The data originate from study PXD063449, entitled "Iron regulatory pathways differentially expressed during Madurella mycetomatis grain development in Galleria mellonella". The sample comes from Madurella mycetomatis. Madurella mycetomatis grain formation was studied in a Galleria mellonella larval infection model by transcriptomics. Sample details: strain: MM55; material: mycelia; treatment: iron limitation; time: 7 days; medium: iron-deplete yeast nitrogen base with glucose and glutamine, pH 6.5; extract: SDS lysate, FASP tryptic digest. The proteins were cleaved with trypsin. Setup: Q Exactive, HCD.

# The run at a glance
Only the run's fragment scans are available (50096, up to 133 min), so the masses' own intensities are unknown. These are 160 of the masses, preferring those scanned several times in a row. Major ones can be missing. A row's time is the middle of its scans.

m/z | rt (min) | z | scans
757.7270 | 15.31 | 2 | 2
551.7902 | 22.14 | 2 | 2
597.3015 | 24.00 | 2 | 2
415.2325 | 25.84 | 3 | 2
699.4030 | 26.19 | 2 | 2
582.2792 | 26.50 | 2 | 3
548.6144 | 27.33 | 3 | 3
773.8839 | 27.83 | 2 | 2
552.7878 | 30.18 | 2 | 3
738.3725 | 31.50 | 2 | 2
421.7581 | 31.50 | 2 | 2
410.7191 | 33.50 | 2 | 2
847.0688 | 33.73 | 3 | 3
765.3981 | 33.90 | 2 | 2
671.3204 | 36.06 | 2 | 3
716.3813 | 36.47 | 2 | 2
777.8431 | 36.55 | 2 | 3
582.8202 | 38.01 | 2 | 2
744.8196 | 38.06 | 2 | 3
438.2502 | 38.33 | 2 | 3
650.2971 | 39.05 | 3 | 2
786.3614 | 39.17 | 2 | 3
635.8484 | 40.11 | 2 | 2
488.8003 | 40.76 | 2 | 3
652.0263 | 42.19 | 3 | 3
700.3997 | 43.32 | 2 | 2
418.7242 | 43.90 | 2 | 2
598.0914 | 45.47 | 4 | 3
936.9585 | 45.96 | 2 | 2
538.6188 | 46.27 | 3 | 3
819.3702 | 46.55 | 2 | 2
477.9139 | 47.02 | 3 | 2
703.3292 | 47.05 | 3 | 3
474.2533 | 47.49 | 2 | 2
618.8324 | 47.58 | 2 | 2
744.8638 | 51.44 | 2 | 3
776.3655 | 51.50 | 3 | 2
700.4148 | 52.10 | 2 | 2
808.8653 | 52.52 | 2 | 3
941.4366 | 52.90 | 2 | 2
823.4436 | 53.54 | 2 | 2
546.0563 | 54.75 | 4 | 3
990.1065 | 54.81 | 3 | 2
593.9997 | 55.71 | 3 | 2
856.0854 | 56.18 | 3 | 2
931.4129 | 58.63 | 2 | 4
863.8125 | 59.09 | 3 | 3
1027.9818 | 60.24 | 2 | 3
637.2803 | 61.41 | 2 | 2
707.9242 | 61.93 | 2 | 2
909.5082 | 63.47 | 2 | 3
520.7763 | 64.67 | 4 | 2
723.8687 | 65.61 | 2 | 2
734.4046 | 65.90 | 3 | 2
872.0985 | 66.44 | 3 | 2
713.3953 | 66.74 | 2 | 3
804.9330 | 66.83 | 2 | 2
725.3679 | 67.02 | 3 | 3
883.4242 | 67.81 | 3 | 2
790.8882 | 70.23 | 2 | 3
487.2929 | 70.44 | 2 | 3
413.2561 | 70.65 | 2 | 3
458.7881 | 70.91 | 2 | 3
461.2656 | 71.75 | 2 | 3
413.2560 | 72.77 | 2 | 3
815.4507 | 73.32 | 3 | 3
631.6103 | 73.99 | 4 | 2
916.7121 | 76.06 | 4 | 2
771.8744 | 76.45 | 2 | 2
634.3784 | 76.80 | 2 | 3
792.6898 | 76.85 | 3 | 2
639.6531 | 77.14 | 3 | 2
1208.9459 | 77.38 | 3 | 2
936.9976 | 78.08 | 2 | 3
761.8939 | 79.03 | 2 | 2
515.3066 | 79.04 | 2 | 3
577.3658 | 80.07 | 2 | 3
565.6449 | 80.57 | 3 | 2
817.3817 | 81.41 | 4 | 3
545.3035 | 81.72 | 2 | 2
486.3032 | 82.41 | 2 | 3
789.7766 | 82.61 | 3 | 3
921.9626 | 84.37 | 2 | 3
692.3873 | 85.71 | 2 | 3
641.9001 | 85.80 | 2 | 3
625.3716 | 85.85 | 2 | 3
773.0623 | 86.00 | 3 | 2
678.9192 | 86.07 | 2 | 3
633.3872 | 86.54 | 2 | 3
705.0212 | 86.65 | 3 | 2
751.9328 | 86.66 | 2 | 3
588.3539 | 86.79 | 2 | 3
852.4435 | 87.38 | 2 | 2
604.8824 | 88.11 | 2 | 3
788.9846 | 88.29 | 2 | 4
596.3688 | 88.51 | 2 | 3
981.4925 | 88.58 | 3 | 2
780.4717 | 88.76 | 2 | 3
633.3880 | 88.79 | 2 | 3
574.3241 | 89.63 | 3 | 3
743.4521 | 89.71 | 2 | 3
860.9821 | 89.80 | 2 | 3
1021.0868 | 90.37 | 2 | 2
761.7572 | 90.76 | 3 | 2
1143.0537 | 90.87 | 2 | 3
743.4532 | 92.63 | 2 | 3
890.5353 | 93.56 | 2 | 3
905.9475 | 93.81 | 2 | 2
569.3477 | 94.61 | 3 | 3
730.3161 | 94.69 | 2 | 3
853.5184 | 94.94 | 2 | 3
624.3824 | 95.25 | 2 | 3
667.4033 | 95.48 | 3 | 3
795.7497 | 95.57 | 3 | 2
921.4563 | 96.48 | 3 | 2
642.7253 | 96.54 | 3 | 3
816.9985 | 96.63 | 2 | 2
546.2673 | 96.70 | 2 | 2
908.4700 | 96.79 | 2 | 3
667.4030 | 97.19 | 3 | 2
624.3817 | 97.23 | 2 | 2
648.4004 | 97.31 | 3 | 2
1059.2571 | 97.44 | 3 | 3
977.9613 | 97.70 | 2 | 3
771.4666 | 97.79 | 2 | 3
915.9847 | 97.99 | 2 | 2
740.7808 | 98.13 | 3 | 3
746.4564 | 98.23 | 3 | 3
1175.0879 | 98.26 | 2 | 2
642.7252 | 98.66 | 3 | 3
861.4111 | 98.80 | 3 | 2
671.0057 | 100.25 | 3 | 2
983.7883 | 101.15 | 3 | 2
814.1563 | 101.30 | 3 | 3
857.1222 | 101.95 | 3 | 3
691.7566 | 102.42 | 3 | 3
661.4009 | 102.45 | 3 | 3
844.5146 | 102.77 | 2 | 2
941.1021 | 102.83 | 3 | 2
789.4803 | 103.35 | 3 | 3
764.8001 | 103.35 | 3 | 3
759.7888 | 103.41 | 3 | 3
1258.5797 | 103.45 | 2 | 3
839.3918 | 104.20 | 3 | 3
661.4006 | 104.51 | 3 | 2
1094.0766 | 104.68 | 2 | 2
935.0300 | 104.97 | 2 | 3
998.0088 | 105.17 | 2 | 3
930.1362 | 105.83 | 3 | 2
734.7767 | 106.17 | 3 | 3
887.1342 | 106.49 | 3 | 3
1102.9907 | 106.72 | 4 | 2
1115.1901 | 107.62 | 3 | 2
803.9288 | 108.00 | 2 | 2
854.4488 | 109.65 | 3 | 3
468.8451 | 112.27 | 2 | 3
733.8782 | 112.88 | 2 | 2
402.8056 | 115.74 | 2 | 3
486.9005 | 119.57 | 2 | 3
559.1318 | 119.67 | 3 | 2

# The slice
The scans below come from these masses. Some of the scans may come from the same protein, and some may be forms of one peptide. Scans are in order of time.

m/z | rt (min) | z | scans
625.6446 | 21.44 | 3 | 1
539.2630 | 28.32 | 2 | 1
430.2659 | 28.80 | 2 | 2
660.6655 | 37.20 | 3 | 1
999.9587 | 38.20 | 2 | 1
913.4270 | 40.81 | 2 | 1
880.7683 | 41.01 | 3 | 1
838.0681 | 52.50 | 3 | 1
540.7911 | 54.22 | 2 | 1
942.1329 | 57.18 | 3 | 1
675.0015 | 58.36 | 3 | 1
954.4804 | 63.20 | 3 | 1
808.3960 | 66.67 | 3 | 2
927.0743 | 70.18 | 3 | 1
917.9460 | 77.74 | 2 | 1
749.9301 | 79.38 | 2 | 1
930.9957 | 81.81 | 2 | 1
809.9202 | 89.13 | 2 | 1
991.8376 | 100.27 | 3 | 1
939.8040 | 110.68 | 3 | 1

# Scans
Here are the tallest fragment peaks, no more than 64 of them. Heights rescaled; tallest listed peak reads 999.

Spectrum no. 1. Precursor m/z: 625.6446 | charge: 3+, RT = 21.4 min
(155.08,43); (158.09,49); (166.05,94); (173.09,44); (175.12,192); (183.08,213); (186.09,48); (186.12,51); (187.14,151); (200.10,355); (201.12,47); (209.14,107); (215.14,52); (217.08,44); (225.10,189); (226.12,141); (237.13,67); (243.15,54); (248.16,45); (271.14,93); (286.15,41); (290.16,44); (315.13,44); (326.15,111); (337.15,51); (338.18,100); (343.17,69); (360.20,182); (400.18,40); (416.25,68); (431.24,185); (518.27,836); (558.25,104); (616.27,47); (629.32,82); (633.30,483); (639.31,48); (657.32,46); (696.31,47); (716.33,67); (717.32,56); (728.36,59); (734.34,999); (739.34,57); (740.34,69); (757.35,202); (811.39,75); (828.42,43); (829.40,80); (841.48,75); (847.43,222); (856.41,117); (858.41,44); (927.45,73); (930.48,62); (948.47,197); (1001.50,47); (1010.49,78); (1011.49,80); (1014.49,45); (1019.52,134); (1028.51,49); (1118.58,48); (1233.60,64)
Labelled peaks: 155.08 internal-AT-H2O, 158.09 y1-NH3, 173.09 internal-AT, 175.12 y1, 183.08 b2-NH3, 186.09 internal-GQ, 187.14 internal-TI-CO, 200.10 b2, 215.14 internal-TI, 217.08 internal-TD, 243.15 a3, 271.14 b3, 286.15 y2-NH3, 315.13 internal-AEN, 343.17 y3-NH3, 360.20 y3, 400.18 b4, 431.24 y4, 518.27 y5, 616.27 y6-NH3, 633.30 y6, 716.33 y7-H2O, 717.32 y7-NH3, 734.34 y7, 739.34 b7-H2O, 757.35 b7, 828.42 a8, 847.43 y8, 856.41 b8, 927.45 b9, 948.47 y9, 1001.50 y10-H2O, 1010.49 b10-H2O, 1011.49 b10-H2O isotope, 1019.52 y10, 1028.51 b10, 1118.58 y11, 1233.60 y12
Matches:
* AQAENKDVATITDSAGQR, probability 99%
From: Acyl-CoA desaturase (MMYC01_205569, A0A175W122)

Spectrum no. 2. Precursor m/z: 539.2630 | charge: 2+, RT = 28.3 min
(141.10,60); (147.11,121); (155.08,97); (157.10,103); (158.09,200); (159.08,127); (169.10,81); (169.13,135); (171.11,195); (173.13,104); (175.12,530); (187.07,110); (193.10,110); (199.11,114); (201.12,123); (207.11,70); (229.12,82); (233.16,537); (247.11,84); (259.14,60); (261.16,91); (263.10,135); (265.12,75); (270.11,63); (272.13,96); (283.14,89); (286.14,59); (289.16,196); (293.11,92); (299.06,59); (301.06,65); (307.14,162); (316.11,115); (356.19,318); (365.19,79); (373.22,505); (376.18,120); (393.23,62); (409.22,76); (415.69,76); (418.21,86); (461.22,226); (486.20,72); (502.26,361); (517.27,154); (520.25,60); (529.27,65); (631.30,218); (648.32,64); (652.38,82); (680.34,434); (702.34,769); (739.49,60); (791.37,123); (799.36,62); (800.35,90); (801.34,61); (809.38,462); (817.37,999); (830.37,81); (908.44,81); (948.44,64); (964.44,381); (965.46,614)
Labelled peaks: 158.09 y1-NH3, 159.08 internal-DA-CO, 171.11 internal-PT-CO, 175.12 y1, 187.07 internal-DA, 199.11 internal-PT, 233.16 a2, 259.14 y2-NH3, 261.16 b2, 263.10 internal-FD, 316.11 internal-DAE, 356.19 y3-NH3, 373.22 y3, 376.18 b3, 502.26 y4, 631.30 y5, 702.34 y6, 799.36 y7-H2O, 800.35 y7-NH3, 817.37 y7, 964.44 y8
Matches:
* LFDAEEPTR, probability 99%
From: Golgi to ER traffic protein 4 (MMYC01_203654, A0A175W5I6)

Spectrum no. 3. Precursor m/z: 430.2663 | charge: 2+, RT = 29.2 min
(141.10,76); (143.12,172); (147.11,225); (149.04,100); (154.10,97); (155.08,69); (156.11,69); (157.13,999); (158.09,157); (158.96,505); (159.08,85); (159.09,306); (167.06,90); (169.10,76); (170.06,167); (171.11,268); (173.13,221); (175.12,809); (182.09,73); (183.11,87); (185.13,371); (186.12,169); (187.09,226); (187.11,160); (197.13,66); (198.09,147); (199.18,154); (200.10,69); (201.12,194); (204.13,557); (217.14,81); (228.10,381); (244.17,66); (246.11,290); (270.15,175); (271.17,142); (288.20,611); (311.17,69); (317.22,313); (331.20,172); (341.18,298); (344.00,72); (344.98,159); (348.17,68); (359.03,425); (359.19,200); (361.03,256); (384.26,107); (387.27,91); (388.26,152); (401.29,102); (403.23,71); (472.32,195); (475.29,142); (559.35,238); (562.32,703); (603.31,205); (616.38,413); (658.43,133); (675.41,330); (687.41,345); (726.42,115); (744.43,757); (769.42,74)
Labelled peaks: 147.11 y1, 157.13 a2, 185.13 b2, 186.12 y2-H2O, 187.11 y2-NH3, 204.13 y2, 228.10 internal-SSA-H2O, 246.11 internal-SSA, 317.22 y3, 359.19 internal-ISSA, 388.26 y4, 475.29 y5, 562.32 y6, 675.41 y7
Matches:
* ALISSAIGK, probability 99%
From: Acyl-CoA desaturase (MMYC01_205569, A0A175W122)
Looks chimeric with: LGAGSALLR (2+), giving 171.11 b2, 175.12 y1, 288.20 y2, 401.29 y3, 472.32 y4, 559.35 y5, 616.38 y6, 687.41 y7, 744.43 y8

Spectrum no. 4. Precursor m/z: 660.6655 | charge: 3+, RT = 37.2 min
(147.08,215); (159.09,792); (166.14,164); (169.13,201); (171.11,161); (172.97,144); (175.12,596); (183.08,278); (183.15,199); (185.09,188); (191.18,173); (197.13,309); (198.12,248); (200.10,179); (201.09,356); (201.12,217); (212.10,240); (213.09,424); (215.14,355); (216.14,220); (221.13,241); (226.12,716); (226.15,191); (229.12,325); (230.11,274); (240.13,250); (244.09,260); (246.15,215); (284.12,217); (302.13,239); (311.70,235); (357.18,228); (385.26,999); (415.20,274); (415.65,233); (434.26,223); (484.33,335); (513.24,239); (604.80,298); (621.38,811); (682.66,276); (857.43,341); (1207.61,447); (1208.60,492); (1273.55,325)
Labelled peaks: 169.13 a2, 175.12 y1, 197.13 b2, 284.12 internal-AET-H2O, 302.13 internal-AET, 385.26 y3, 484.33 y4, 621.38 y5, 1207.61 y11
Matches:
* VPQAETFPDGTTDHVPLR, probability 90%
From: Acyl-CoA desaturase (MMYC01_205569, A0A175W122)

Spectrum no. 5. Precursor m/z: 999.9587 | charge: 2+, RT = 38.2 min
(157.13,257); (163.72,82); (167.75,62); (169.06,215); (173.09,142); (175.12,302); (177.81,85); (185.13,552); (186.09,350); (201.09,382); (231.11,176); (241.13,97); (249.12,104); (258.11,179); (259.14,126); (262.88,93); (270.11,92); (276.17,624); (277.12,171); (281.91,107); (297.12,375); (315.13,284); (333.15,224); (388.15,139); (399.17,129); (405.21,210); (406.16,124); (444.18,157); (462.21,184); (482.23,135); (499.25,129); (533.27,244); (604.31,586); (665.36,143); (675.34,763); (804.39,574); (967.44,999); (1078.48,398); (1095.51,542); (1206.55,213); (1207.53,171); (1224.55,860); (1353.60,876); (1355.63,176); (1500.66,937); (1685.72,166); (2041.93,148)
Labelled peaks: 157.13 a2, 173.09 internal-AE-CO, 175.12 y1, 185.13 b2, 186.09 internal-GQ, 201.09 internal-AE, 249.12 internal-FE-CO, 258.11 internal-EQ, 259.14 y2-NH3, 276.17 y2, 277.12 internal-FE, 297.12 internal-EGQ-H2O, 315.13 internal-EGQ, 333.15 internal-GQF, 388.15 internal-FEE-H2O, 405.21 y3, 406.16 internal-FEE, 482.23 b5-NH3, 499.25 b5, 533.27 y4, 604.31 y5, 675.34 y6, 804.39 y7, 967.44 y8, 1078.48 y9-NH3, 1095.51 y9, 1206.55 y10-H2O, 1207.53 y10-NH3, 1224.55 y10, 1353.60 y11, 1500.66 y12
Matches:
* IAEGQFEEQYEAAQETR, probability 99%
From: Golgi to ER traffic protein 4 (MMYC01_203654, A0A175W5I6)

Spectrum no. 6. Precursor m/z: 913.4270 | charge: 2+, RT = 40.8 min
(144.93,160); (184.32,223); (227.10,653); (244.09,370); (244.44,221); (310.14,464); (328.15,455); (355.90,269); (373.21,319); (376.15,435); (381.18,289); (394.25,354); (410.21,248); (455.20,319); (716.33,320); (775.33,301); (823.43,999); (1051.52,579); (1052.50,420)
Labelled peaks: no ion series assigned
Matches: none found

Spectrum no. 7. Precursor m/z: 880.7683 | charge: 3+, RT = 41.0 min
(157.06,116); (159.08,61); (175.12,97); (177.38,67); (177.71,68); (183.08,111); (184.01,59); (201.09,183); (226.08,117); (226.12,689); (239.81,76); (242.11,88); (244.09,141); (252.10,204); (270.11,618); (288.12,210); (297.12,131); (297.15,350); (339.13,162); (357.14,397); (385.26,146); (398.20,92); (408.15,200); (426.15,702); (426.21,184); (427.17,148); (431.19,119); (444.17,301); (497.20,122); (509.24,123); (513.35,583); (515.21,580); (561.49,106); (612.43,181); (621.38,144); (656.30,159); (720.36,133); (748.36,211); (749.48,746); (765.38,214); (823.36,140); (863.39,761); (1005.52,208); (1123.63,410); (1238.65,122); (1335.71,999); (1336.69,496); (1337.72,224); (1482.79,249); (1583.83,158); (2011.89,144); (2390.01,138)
Labelled peaks: 159.08 internal-SA, 183.08 b2-H2O, 201.09 b2, 226.12 internal-PQ, 270.11 b3-H2O, 288.12 b3, 297.15 internal-PQA, 357.14 b4-H2O, 444.17 b5-H2O, 513.35 y4, 515.21 b6-H2O, 612.43 y5, 749.48 y6, 1123.63 y10, 1238.65 y11, 1335.71 y12, 1482.79 y13, 1583.83 y14, 2011.89 b20-NH3
Matches:
* [+42.0106]-ASSSSAVPQAETFPDGTTDHVPLRK, probability 90%
From: Acyl-CoA desaturase (MMYC01_205569, A0A175W122)

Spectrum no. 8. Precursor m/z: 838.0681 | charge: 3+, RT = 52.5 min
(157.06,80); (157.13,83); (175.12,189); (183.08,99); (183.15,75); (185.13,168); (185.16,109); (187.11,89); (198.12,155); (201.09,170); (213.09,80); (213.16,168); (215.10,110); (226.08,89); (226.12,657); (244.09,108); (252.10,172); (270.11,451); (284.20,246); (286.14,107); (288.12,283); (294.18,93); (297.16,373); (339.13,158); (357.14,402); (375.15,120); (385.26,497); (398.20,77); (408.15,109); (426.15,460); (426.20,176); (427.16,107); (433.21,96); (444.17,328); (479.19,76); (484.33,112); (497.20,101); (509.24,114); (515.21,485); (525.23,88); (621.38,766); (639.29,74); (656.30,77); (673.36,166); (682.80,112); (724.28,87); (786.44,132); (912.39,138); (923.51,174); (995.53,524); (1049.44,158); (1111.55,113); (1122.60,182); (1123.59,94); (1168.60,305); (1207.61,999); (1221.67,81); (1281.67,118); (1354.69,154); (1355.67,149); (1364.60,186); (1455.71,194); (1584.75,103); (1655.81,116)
Relative to scan 7, the neutral mass is about 128.10 Da lighter. Recurring here: scan 7's b2 and b3. Shifted by that mass: scan 7's y4 to 385.26 (y3 here), y5 to 484.33 (y4 here), y6 to 621.38 (y5 here), y10 to 995.53 (y9 here), y12 to 1207.61 (y11 here).
Labelled peaks: 175.12 y1, 183.08 b2-H2O, 198.12 internal-PQ-CO, 201.09 b2, 213.09 internal-PD, 226.12 internal-PQ, 270.11 b3-H2O, 288.12 b3, 297.16 internal-PQA, 357.14 b4-H2O, 375.15 b4, 385.26 y3, 444.17 b5-H2O, 484.33 y4, 515.21 b6-H2O, 621.38 y5, 995.53 y9, 1207.61 y11, 1455.71 y13, 1655.81 y15
Matches:
* [+42.0106]-ASSSSAVPQAETFPDGTTDHVPLR, probability 99%
From: Acyl-CoA desaturase (MMYC01_205569, A0A175W122)

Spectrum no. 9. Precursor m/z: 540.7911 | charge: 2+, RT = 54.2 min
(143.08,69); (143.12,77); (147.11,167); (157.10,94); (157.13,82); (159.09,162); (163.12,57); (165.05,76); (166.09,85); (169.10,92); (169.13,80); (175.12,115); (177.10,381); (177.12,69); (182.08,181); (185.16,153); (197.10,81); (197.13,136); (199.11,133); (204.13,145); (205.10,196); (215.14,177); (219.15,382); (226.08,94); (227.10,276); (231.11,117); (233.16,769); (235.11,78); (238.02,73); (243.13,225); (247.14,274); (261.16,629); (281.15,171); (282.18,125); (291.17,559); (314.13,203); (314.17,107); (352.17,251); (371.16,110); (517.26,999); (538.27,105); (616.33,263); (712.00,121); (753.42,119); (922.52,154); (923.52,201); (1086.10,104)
Labelled peaks: 147.11 y1, 177.10 a2, 204.13 y2, 205.10 b2, 291.17 y3, 314.13 internal-PES, 352.17 b3, 517.26 y5, 616.33 y6
Matches:
* GFFLVPESGK, probability 99%
From: Pre-mRNA-processing-splicing factor 8 (MMYC01_208153, A0A175VTD3)

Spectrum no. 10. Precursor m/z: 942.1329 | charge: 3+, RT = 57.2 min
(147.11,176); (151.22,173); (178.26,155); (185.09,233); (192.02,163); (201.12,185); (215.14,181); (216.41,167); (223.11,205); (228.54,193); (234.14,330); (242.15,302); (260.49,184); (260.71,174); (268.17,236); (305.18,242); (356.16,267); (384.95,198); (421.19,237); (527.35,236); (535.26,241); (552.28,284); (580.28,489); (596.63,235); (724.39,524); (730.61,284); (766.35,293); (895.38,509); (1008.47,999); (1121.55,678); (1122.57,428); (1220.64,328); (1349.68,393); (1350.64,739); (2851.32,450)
Labelled peaks: 147.11 y1, 201.12 internal-VT, 234.14 y2, 305.18 y3, 552.28 b10-H2O²⁺, 580.28 b5, 766.35 b7, 895.38 b8, 1008.47 b9, 1121.55 b10, 1122.57 y20²⁺, 1220.64 b11
Matches:
* TQNVHGEEIIVTTTSQFEQQTFASK via the M+1 peak, probability 90%
From: Pre-mRNA-processing-splicing factor 8 (MMYC01_208153, A0A175VTD3)

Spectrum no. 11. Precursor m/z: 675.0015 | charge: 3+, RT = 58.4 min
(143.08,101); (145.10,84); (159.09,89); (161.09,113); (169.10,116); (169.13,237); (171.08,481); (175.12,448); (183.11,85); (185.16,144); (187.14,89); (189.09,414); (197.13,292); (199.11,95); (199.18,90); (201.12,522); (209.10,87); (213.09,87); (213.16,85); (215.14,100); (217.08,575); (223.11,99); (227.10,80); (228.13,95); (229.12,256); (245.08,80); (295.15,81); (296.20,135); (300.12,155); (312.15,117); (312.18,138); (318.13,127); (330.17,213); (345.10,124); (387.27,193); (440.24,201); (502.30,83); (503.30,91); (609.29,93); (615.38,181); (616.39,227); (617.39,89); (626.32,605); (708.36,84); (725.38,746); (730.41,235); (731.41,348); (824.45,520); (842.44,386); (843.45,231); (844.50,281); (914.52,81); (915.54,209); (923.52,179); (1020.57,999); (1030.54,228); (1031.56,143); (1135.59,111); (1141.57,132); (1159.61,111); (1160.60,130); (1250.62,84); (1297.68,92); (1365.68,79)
Labelled peaks: 159.09 imm(W), 169.13 internal-PV-CO, 175.12 y1, 187.14 internal-IT-CO, 189.09 a2, 197.13 internal-PV, 201.12 internal-DI-CO, 213.09 internal-DP, 215.14 internal-IT, 217.08 b2, 228.13 internal-LN, 229.12 internal-DI, 295.15 y2-NH3, 296.20 internal-PVV, 312.15 b3-H2O, 312.18 y2, 330.17 b3, 345.10 internal-NDD, 440.24 y3, 609.29 y4-NH3, 626.32 y4, 708.36 y5-NH3, 725.38 y5, 824.45 y6, 923.52 y7, 1020.57 y8, 1135.59 y9, 1250.62 y10
Matches:
* TDITDLNDDPVVVWQHR, probability 99%
From: Acyl-CoA desaturase (MMYC01_205569, A0A175W122)

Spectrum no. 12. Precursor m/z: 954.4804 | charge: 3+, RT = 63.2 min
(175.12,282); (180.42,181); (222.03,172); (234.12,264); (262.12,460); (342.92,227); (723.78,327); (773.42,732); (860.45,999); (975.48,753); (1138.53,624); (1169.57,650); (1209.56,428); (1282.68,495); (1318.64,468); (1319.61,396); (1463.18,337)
Labelled peaks: 175.12 y1, 773.42 y7, 860.45 y8, 975.48 y9, 1138.53 y10, 1169.57 b10, 1209.56 y11, 1282.68 b11, 1319.61 y12-H2O
Matches:
* LNQSQREELALIEQAYDSPGTTLER, probability 90%
From: Pre-mRNA-processing-splicing factor 8 (MMYC01_208153, A0A175VTD3)

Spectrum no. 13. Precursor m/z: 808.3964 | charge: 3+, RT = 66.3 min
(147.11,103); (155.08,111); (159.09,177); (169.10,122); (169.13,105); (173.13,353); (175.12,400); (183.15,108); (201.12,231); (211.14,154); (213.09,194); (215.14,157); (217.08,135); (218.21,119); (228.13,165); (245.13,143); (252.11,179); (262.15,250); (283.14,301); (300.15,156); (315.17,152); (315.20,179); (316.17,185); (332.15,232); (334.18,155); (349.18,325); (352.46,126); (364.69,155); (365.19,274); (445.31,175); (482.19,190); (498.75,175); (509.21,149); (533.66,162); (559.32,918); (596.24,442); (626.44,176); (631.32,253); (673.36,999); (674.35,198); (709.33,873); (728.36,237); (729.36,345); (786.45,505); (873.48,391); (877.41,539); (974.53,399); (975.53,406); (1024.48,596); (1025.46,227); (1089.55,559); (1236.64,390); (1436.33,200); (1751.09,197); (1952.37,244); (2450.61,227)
Labelled peaks: 169.10 internal-PA, 173.13 internal-SI-CO, 175.12 y1, 183.15 internal-LP-CO, 201.12 internal-SI, 211.14 internal-LP, 213.09 b2-NH3, 217.08 internal-DT, 228.13 internal-NL, 245.13 y2-NH3, 252.11 internal-HN, 262.15 y2, 315.17 internal-SIN, 316.17 internal-PAF, 332.15 y3-NH3, 349.18 y3, 365.19 internal-HNL, 482.19 b4, 559.32 y5, 596.24 b5, 673.36 y6, 709.33 b6, 786.45 y7, 873.48 y8, 877.41 b8, 974.53 y9, 975.53 y9 isotope, 1024.48 b9, 1089.55 y10, 1236.64 y11
Matches:
* TQDHNLPAFYFDTSINPISSR, probability 90%
From: Pre-mRNA-processing-splicing factor 8 (MMYC01_208153, A0A175VTD3)

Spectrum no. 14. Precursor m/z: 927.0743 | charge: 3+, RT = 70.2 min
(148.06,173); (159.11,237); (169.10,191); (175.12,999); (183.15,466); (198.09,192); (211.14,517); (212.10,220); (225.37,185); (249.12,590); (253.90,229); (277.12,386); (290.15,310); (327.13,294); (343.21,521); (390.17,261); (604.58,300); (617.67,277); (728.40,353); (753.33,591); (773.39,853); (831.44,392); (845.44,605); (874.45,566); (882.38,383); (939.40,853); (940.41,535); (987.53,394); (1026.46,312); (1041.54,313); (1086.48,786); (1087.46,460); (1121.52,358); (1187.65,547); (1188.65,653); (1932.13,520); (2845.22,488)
Labelled peaks: 175.12 y1, 249.12 a2, 277.12 b2, 290.15 y2, 327.13 internal-DPN, 753.33 y6, 882.38 y7, 939.40 y8, 1086.48 y9
Matches:
* FEPLYKDIDPNDEDFGEFNAMDR via the M+2 peak, probability 90%
From: Pre-mRNA-processing-splicing factor 8 (MMYC01_208153, A0A175VTD3)

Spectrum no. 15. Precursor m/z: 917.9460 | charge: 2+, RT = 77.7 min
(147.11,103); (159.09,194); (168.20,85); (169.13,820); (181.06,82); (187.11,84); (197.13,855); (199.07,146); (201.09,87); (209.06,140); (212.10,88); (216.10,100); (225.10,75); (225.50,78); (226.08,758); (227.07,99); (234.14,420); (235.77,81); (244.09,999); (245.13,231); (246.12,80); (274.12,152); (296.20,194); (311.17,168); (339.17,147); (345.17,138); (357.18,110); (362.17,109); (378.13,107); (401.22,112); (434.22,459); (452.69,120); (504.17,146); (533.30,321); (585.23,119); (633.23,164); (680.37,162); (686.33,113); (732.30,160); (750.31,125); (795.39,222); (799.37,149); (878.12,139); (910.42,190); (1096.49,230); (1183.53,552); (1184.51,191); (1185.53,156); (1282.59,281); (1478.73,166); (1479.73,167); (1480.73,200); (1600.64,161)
Labelled peaks: 147.11 y1, 159.09 imm(W), 169.13 internal-PV-CO, 187.11 internal-VS, 197.13 internal-PV, 201.09 internal-AE, 216.10 a2, 226.08 b2-H2O, 227.07 b2-NH3, 234.14 y2, 244.09 b2, 246.12 internal-SW-CO, 274.12 internal-SW, 296.20 internal-PVV, 339.17 b3-H2O, 345.17 y3-H2O, 357.18 b3, 362.17 internal-DFV, 378.13 internal-DDF, 434.22 y4, 504.17 internal-SWDD, 533.30 y5, 795.39 y7, 910.42 y8, 1096.49 y9, 1183.53 y10, 1282.59 y11, 1478.73 y13, 1479.73 y13 isotope, 1480.73 y13 2nd isotope
Matches:
* ENLPVVSWDDFVAESK, probability 99%
From: Acyl-CoA desaturase (MMYC01_205569, A0A175W122)

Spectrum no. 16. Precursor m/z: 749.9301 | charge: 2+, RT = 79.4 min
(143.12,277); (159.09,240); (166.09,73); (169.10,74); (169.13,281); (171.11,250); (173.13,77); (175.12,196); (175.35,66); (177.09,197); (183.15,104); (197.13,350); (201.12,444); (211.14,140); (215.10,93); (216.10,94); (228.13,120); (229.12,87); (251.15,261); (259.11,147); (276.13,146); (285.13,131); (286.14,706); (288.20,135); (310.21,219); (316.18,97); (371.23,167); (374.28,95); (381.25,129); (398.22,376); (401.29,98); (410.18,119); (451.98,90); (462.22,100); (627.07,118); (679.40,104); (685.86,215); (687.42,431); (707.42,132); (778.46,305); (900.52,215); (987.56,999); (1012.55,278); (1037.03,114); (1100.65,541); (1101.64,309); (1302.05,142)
Labelled peaks: 143.12 a2, 171.11 b2, 175.12 y1, 286.14 b3, 288.20 y2, 401.29 y3, 687.42 y6, 900.52 y8, 987.56 y9, 1100.65 y10
Matches:
* AVDILSNVSQALLR, probability 99%
From: Golgi to ER traffic protein 4 (MMYC01_203654, A0A175W5I6)

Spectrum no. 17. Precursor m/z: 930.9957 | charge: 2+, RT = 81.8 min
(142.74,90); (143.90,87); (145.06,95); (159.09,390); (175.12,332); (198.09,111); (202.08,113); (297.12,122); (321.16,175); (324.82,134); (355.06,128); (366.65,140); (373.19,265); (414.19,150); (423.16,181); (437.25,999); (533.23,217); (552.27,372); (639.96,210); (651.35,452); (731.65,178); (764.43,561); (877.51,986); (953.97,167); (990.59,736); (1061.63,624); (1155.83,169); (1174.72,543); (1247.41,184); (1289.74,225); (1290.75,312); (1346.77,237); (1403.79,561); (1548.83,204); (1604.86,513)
Labelled peaks: 145.06 internal-GS, 175.12 y1, 202.08 internal-GGS, 297.12 b4-NH3, 321.16 y2-NH3, 437.25 y3, 552.27 y4, 651.35 y5, 764.43 y6, 877.51 y7, 990.59 y8, 1061.63 y9, 1174.72 y10, 1289.74 y11, 1290.75 y11 isotope, 1346.77 y12, 1403.79 y13, 1604.86 y16
Matches:
* AGQGGSGGDLAILLVDVYR, probability 99%
From: Golgi to ER traffic protein 4 (MMYC01_203654, A0A175W5I6)

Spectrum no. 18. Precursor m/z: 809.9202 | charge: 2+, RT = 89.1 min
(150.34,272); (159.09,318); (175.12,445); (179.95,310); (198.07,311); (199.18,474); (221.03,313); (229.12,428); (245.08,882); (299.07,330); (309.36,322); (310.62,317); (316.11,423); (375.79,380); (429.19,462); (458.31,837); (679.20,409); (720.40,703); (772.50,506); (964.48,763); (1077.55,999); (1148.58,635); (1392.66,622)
Labelled peaks: 175.12 y1, 199.18 a2, 229.12 internal-LD, 245.08 internal-DE, 316.11 internal-DEA, 429.19 internal-LDEA, 458.31 y4, 720.40 y6, 964.48 y8, 1077.55 y9, 1148.58 y10, 1392.66 y12
Matches:
* LLDEALDEFDAVLR, probability 99%
From: Anaphase-promoting complex subunit cut9 (MMYC01_206598, A0A175VVY0)

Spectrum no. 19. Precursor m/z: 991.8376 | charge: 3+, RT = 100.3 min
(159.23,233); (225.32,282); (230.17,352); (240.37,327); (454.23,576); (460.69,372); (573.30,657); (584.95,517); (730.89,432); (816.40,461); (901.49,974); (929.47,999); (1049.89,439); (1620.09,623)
Labelled peaks: 454.23 internal-PLEN, 573.30 b5, 816.40 b7, 901.49 a8, 929.47 b8
Matches:
* RSTLDWGIPLENLPVVSWDDFVAESK, probability 60%
From: Acyl-CoA desaturase (MMYC01_205569, A0A175W122), if the peptide is right

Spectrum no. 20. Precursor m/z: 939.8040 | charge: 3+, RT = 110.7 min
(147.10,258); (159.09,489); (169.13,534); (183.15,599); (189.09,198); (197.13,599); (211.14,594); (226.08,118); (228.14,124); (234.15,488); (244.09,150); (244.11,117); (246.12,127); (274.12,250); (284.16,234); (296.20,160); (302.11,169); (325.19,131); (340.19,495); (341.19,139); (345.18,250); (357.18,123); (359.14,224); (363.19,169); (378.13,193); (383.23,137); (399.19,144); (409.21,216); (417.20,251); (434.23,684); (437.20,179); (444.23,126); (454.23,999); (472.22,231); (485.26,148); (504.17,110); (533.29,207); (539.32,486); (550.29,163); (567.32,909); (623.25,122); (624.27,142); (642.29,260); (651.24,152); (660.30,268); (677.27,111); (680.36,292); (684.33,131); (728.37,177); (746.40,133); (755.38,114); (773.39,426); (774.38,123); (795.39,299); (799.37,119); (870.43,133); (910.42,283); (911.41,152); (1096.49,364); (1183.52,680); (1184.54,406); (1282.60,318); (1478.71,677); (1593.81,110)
Against scan 15, the neutral mass is about 982.51 Da heavier. Recurring here: that scan's y4, y5, y7, y8, y9, y10, y11 and y13.
Labelled peaks: 159.09 imm(W), 169.13 internal-PV-CO, 183.15 internal-IP-CO, 189.09 b2, 197.13 internal-PV, 211.14 internal-IP, 226.08 internal-EN-H2O, 228.14 internal-NL, 234.15 y2, 244.09 internal-EN, 246.12 internal-SW-CO, 274.12 internal-SW, 284.16 b3-H2O, 296.20 internal-PVV, 302.11 internal-DW, 325.19 internal-NLP, 340.19 internal-PLE, 345.18 y3-H2O, 357.18 internal-LEN, 359.14 internal-DWG, 363.19 y3, 378.13 internal-DDF, 383.23 internal-PVVS, 399.19 b4-H2O, 417.20 b4, 434.23 y4, 454.23 internal-PLEN, 472.22 internal-LDWG, 504.17 internal-SWDD, 533.29 y5, 567.32 internal-PLENL, 642.29 b6-H2O, 660.30 b6, 680.36 y6, 684.33 internal-PVVSWD, 755.38 b7-H2O, 773.39 b7, 795.39 y7, 870.43 b8, 910.42 y8, 1096.49 y9, 1183.52 y10, 1282.60 y11, 1478.71 y13
Matches:
* STLDWGIPLENLPVVSWDDFVAESK, probability 99%
From: Acyl-CoA desaturase (MMYC01_205569, A0A175W122)

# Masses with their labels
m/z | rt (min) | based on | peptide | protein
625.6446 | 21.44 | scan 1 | AQAENKDVATITDSAGQR | Acyl-CoA desaturase (A0A175W122)
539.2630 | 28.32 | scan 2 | LFDAEEPTR | Golgi to ER traffic protein 4 (A0A175W5I6)
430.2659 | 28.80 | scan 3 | ALISSAIGK | Acyl-CoA desaturase (A0A175W122)
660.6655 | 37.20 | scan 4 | VPQAETFPDGTTDHVPLR | Acyl-CoA desaturase (A0A175W122)
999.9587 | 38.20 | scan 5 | IAEGQFEEQYEAAQETR | Golgi to ER traffic protein 4 (A0A175W5I6)
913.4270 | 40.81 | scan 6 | unknown | -
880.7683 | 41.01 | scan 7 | [+42.0106]-ASSSSAVPQAETFPDGTTDHVPLRK | Acyl-CoA desaturase (A0A175W122)
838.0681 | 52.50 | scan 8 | [+42.0106]-ASSSSAVPQAETFPDGTTDHVPLR | Acyl-CoA desaturase (A0A175W122)
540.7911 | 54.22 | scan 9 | GFFLVPESGK | Pre-mRNA-processing-splicing factor 8 (A0A175VTD3)
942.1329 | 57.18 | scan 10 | TQNVHGEEIIVTTTSQFEQQTFASK via the M+1 peak | Pre-mRNA-processing-splicing factor 8 (A0A175VTD3)
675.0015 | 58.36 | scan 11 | TDITDLNDDPVVVWQHR | Acyl-CoA desaturase (A0A175W122)
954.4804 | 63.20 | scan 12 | LNQSQREELALIEQAYDSPGTTLER | Pre-mRNA-processing-splicing factor 8 (A0A175VTD3)
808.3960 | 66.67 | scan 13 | TQDHNLPAFYFDTSINPISSR | Pre-mRNA-processing-splicing factor 8 (A0A175VTD3)
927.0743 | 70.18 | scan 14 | FEPLYKDIDPNDEDFGEFNAMDR via the M+2 peak | Pre-mRNA-processing-splicing factor 8 (A0A175VTD3)
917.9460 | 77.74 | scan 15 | ENLPVVSWDDFVAESK | Acyl-CoA desaturase (A0A175W122)
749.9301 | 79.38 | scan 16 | AVDILSNVSQALLR | Golgi to ER traffic protein 4 (A0A175W5I6)
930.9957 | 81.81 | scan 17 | AGQGGSGGDLAILLVDVYR | Golgi to ER traffic protein 4 (A0A175W5I6)
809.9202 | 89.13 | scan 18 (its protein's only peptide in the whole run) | LLDEALDEFDAVLR | Anaphase-promoting complex subunit cut9 (A0A175VVY0) (rests on one peptide)
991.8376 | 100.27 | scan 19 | RSTLDWGIPLENLPVVSWDDFVAESK (uncertain) | Acyl-CoA desaturase (A0A175W122), if the peptide is right
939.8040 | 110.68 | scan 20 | STLDWGIPLENLPVVSWDDFVAESK | Acyl-CoA desaturase (A0A175W122)

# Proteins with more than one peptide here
- Scans 1, 3, 4, 7, 8, 11, 15 and 20: 8 peptides of Acyl-CoA desaturase (MMYC01_205569, A0A175W122). These scans cover residues 2-26, 175-191, 335-359, 386-394 and 435-452 of its 473 residues. Scan 19 may belong here too.
- Scans 2, 5, 16 and 17: 4 peptides of Golgi to ER traffic protein 4 (MMYC01_203654, A0A175W5I6). These scans cover residues 19-35, 50-82 and 102-110 of its 334 residues.
- Scans 9, 10, 12, 13 and 14: 5 peptides of Pre-mRNA-processing-splicing factor 8 (MMYC01_208153, A0A175VTD3). These scans cover residues 302-324, 365-385, 892-916, 2082-2106 and 2307-2316 of its 2372 residues.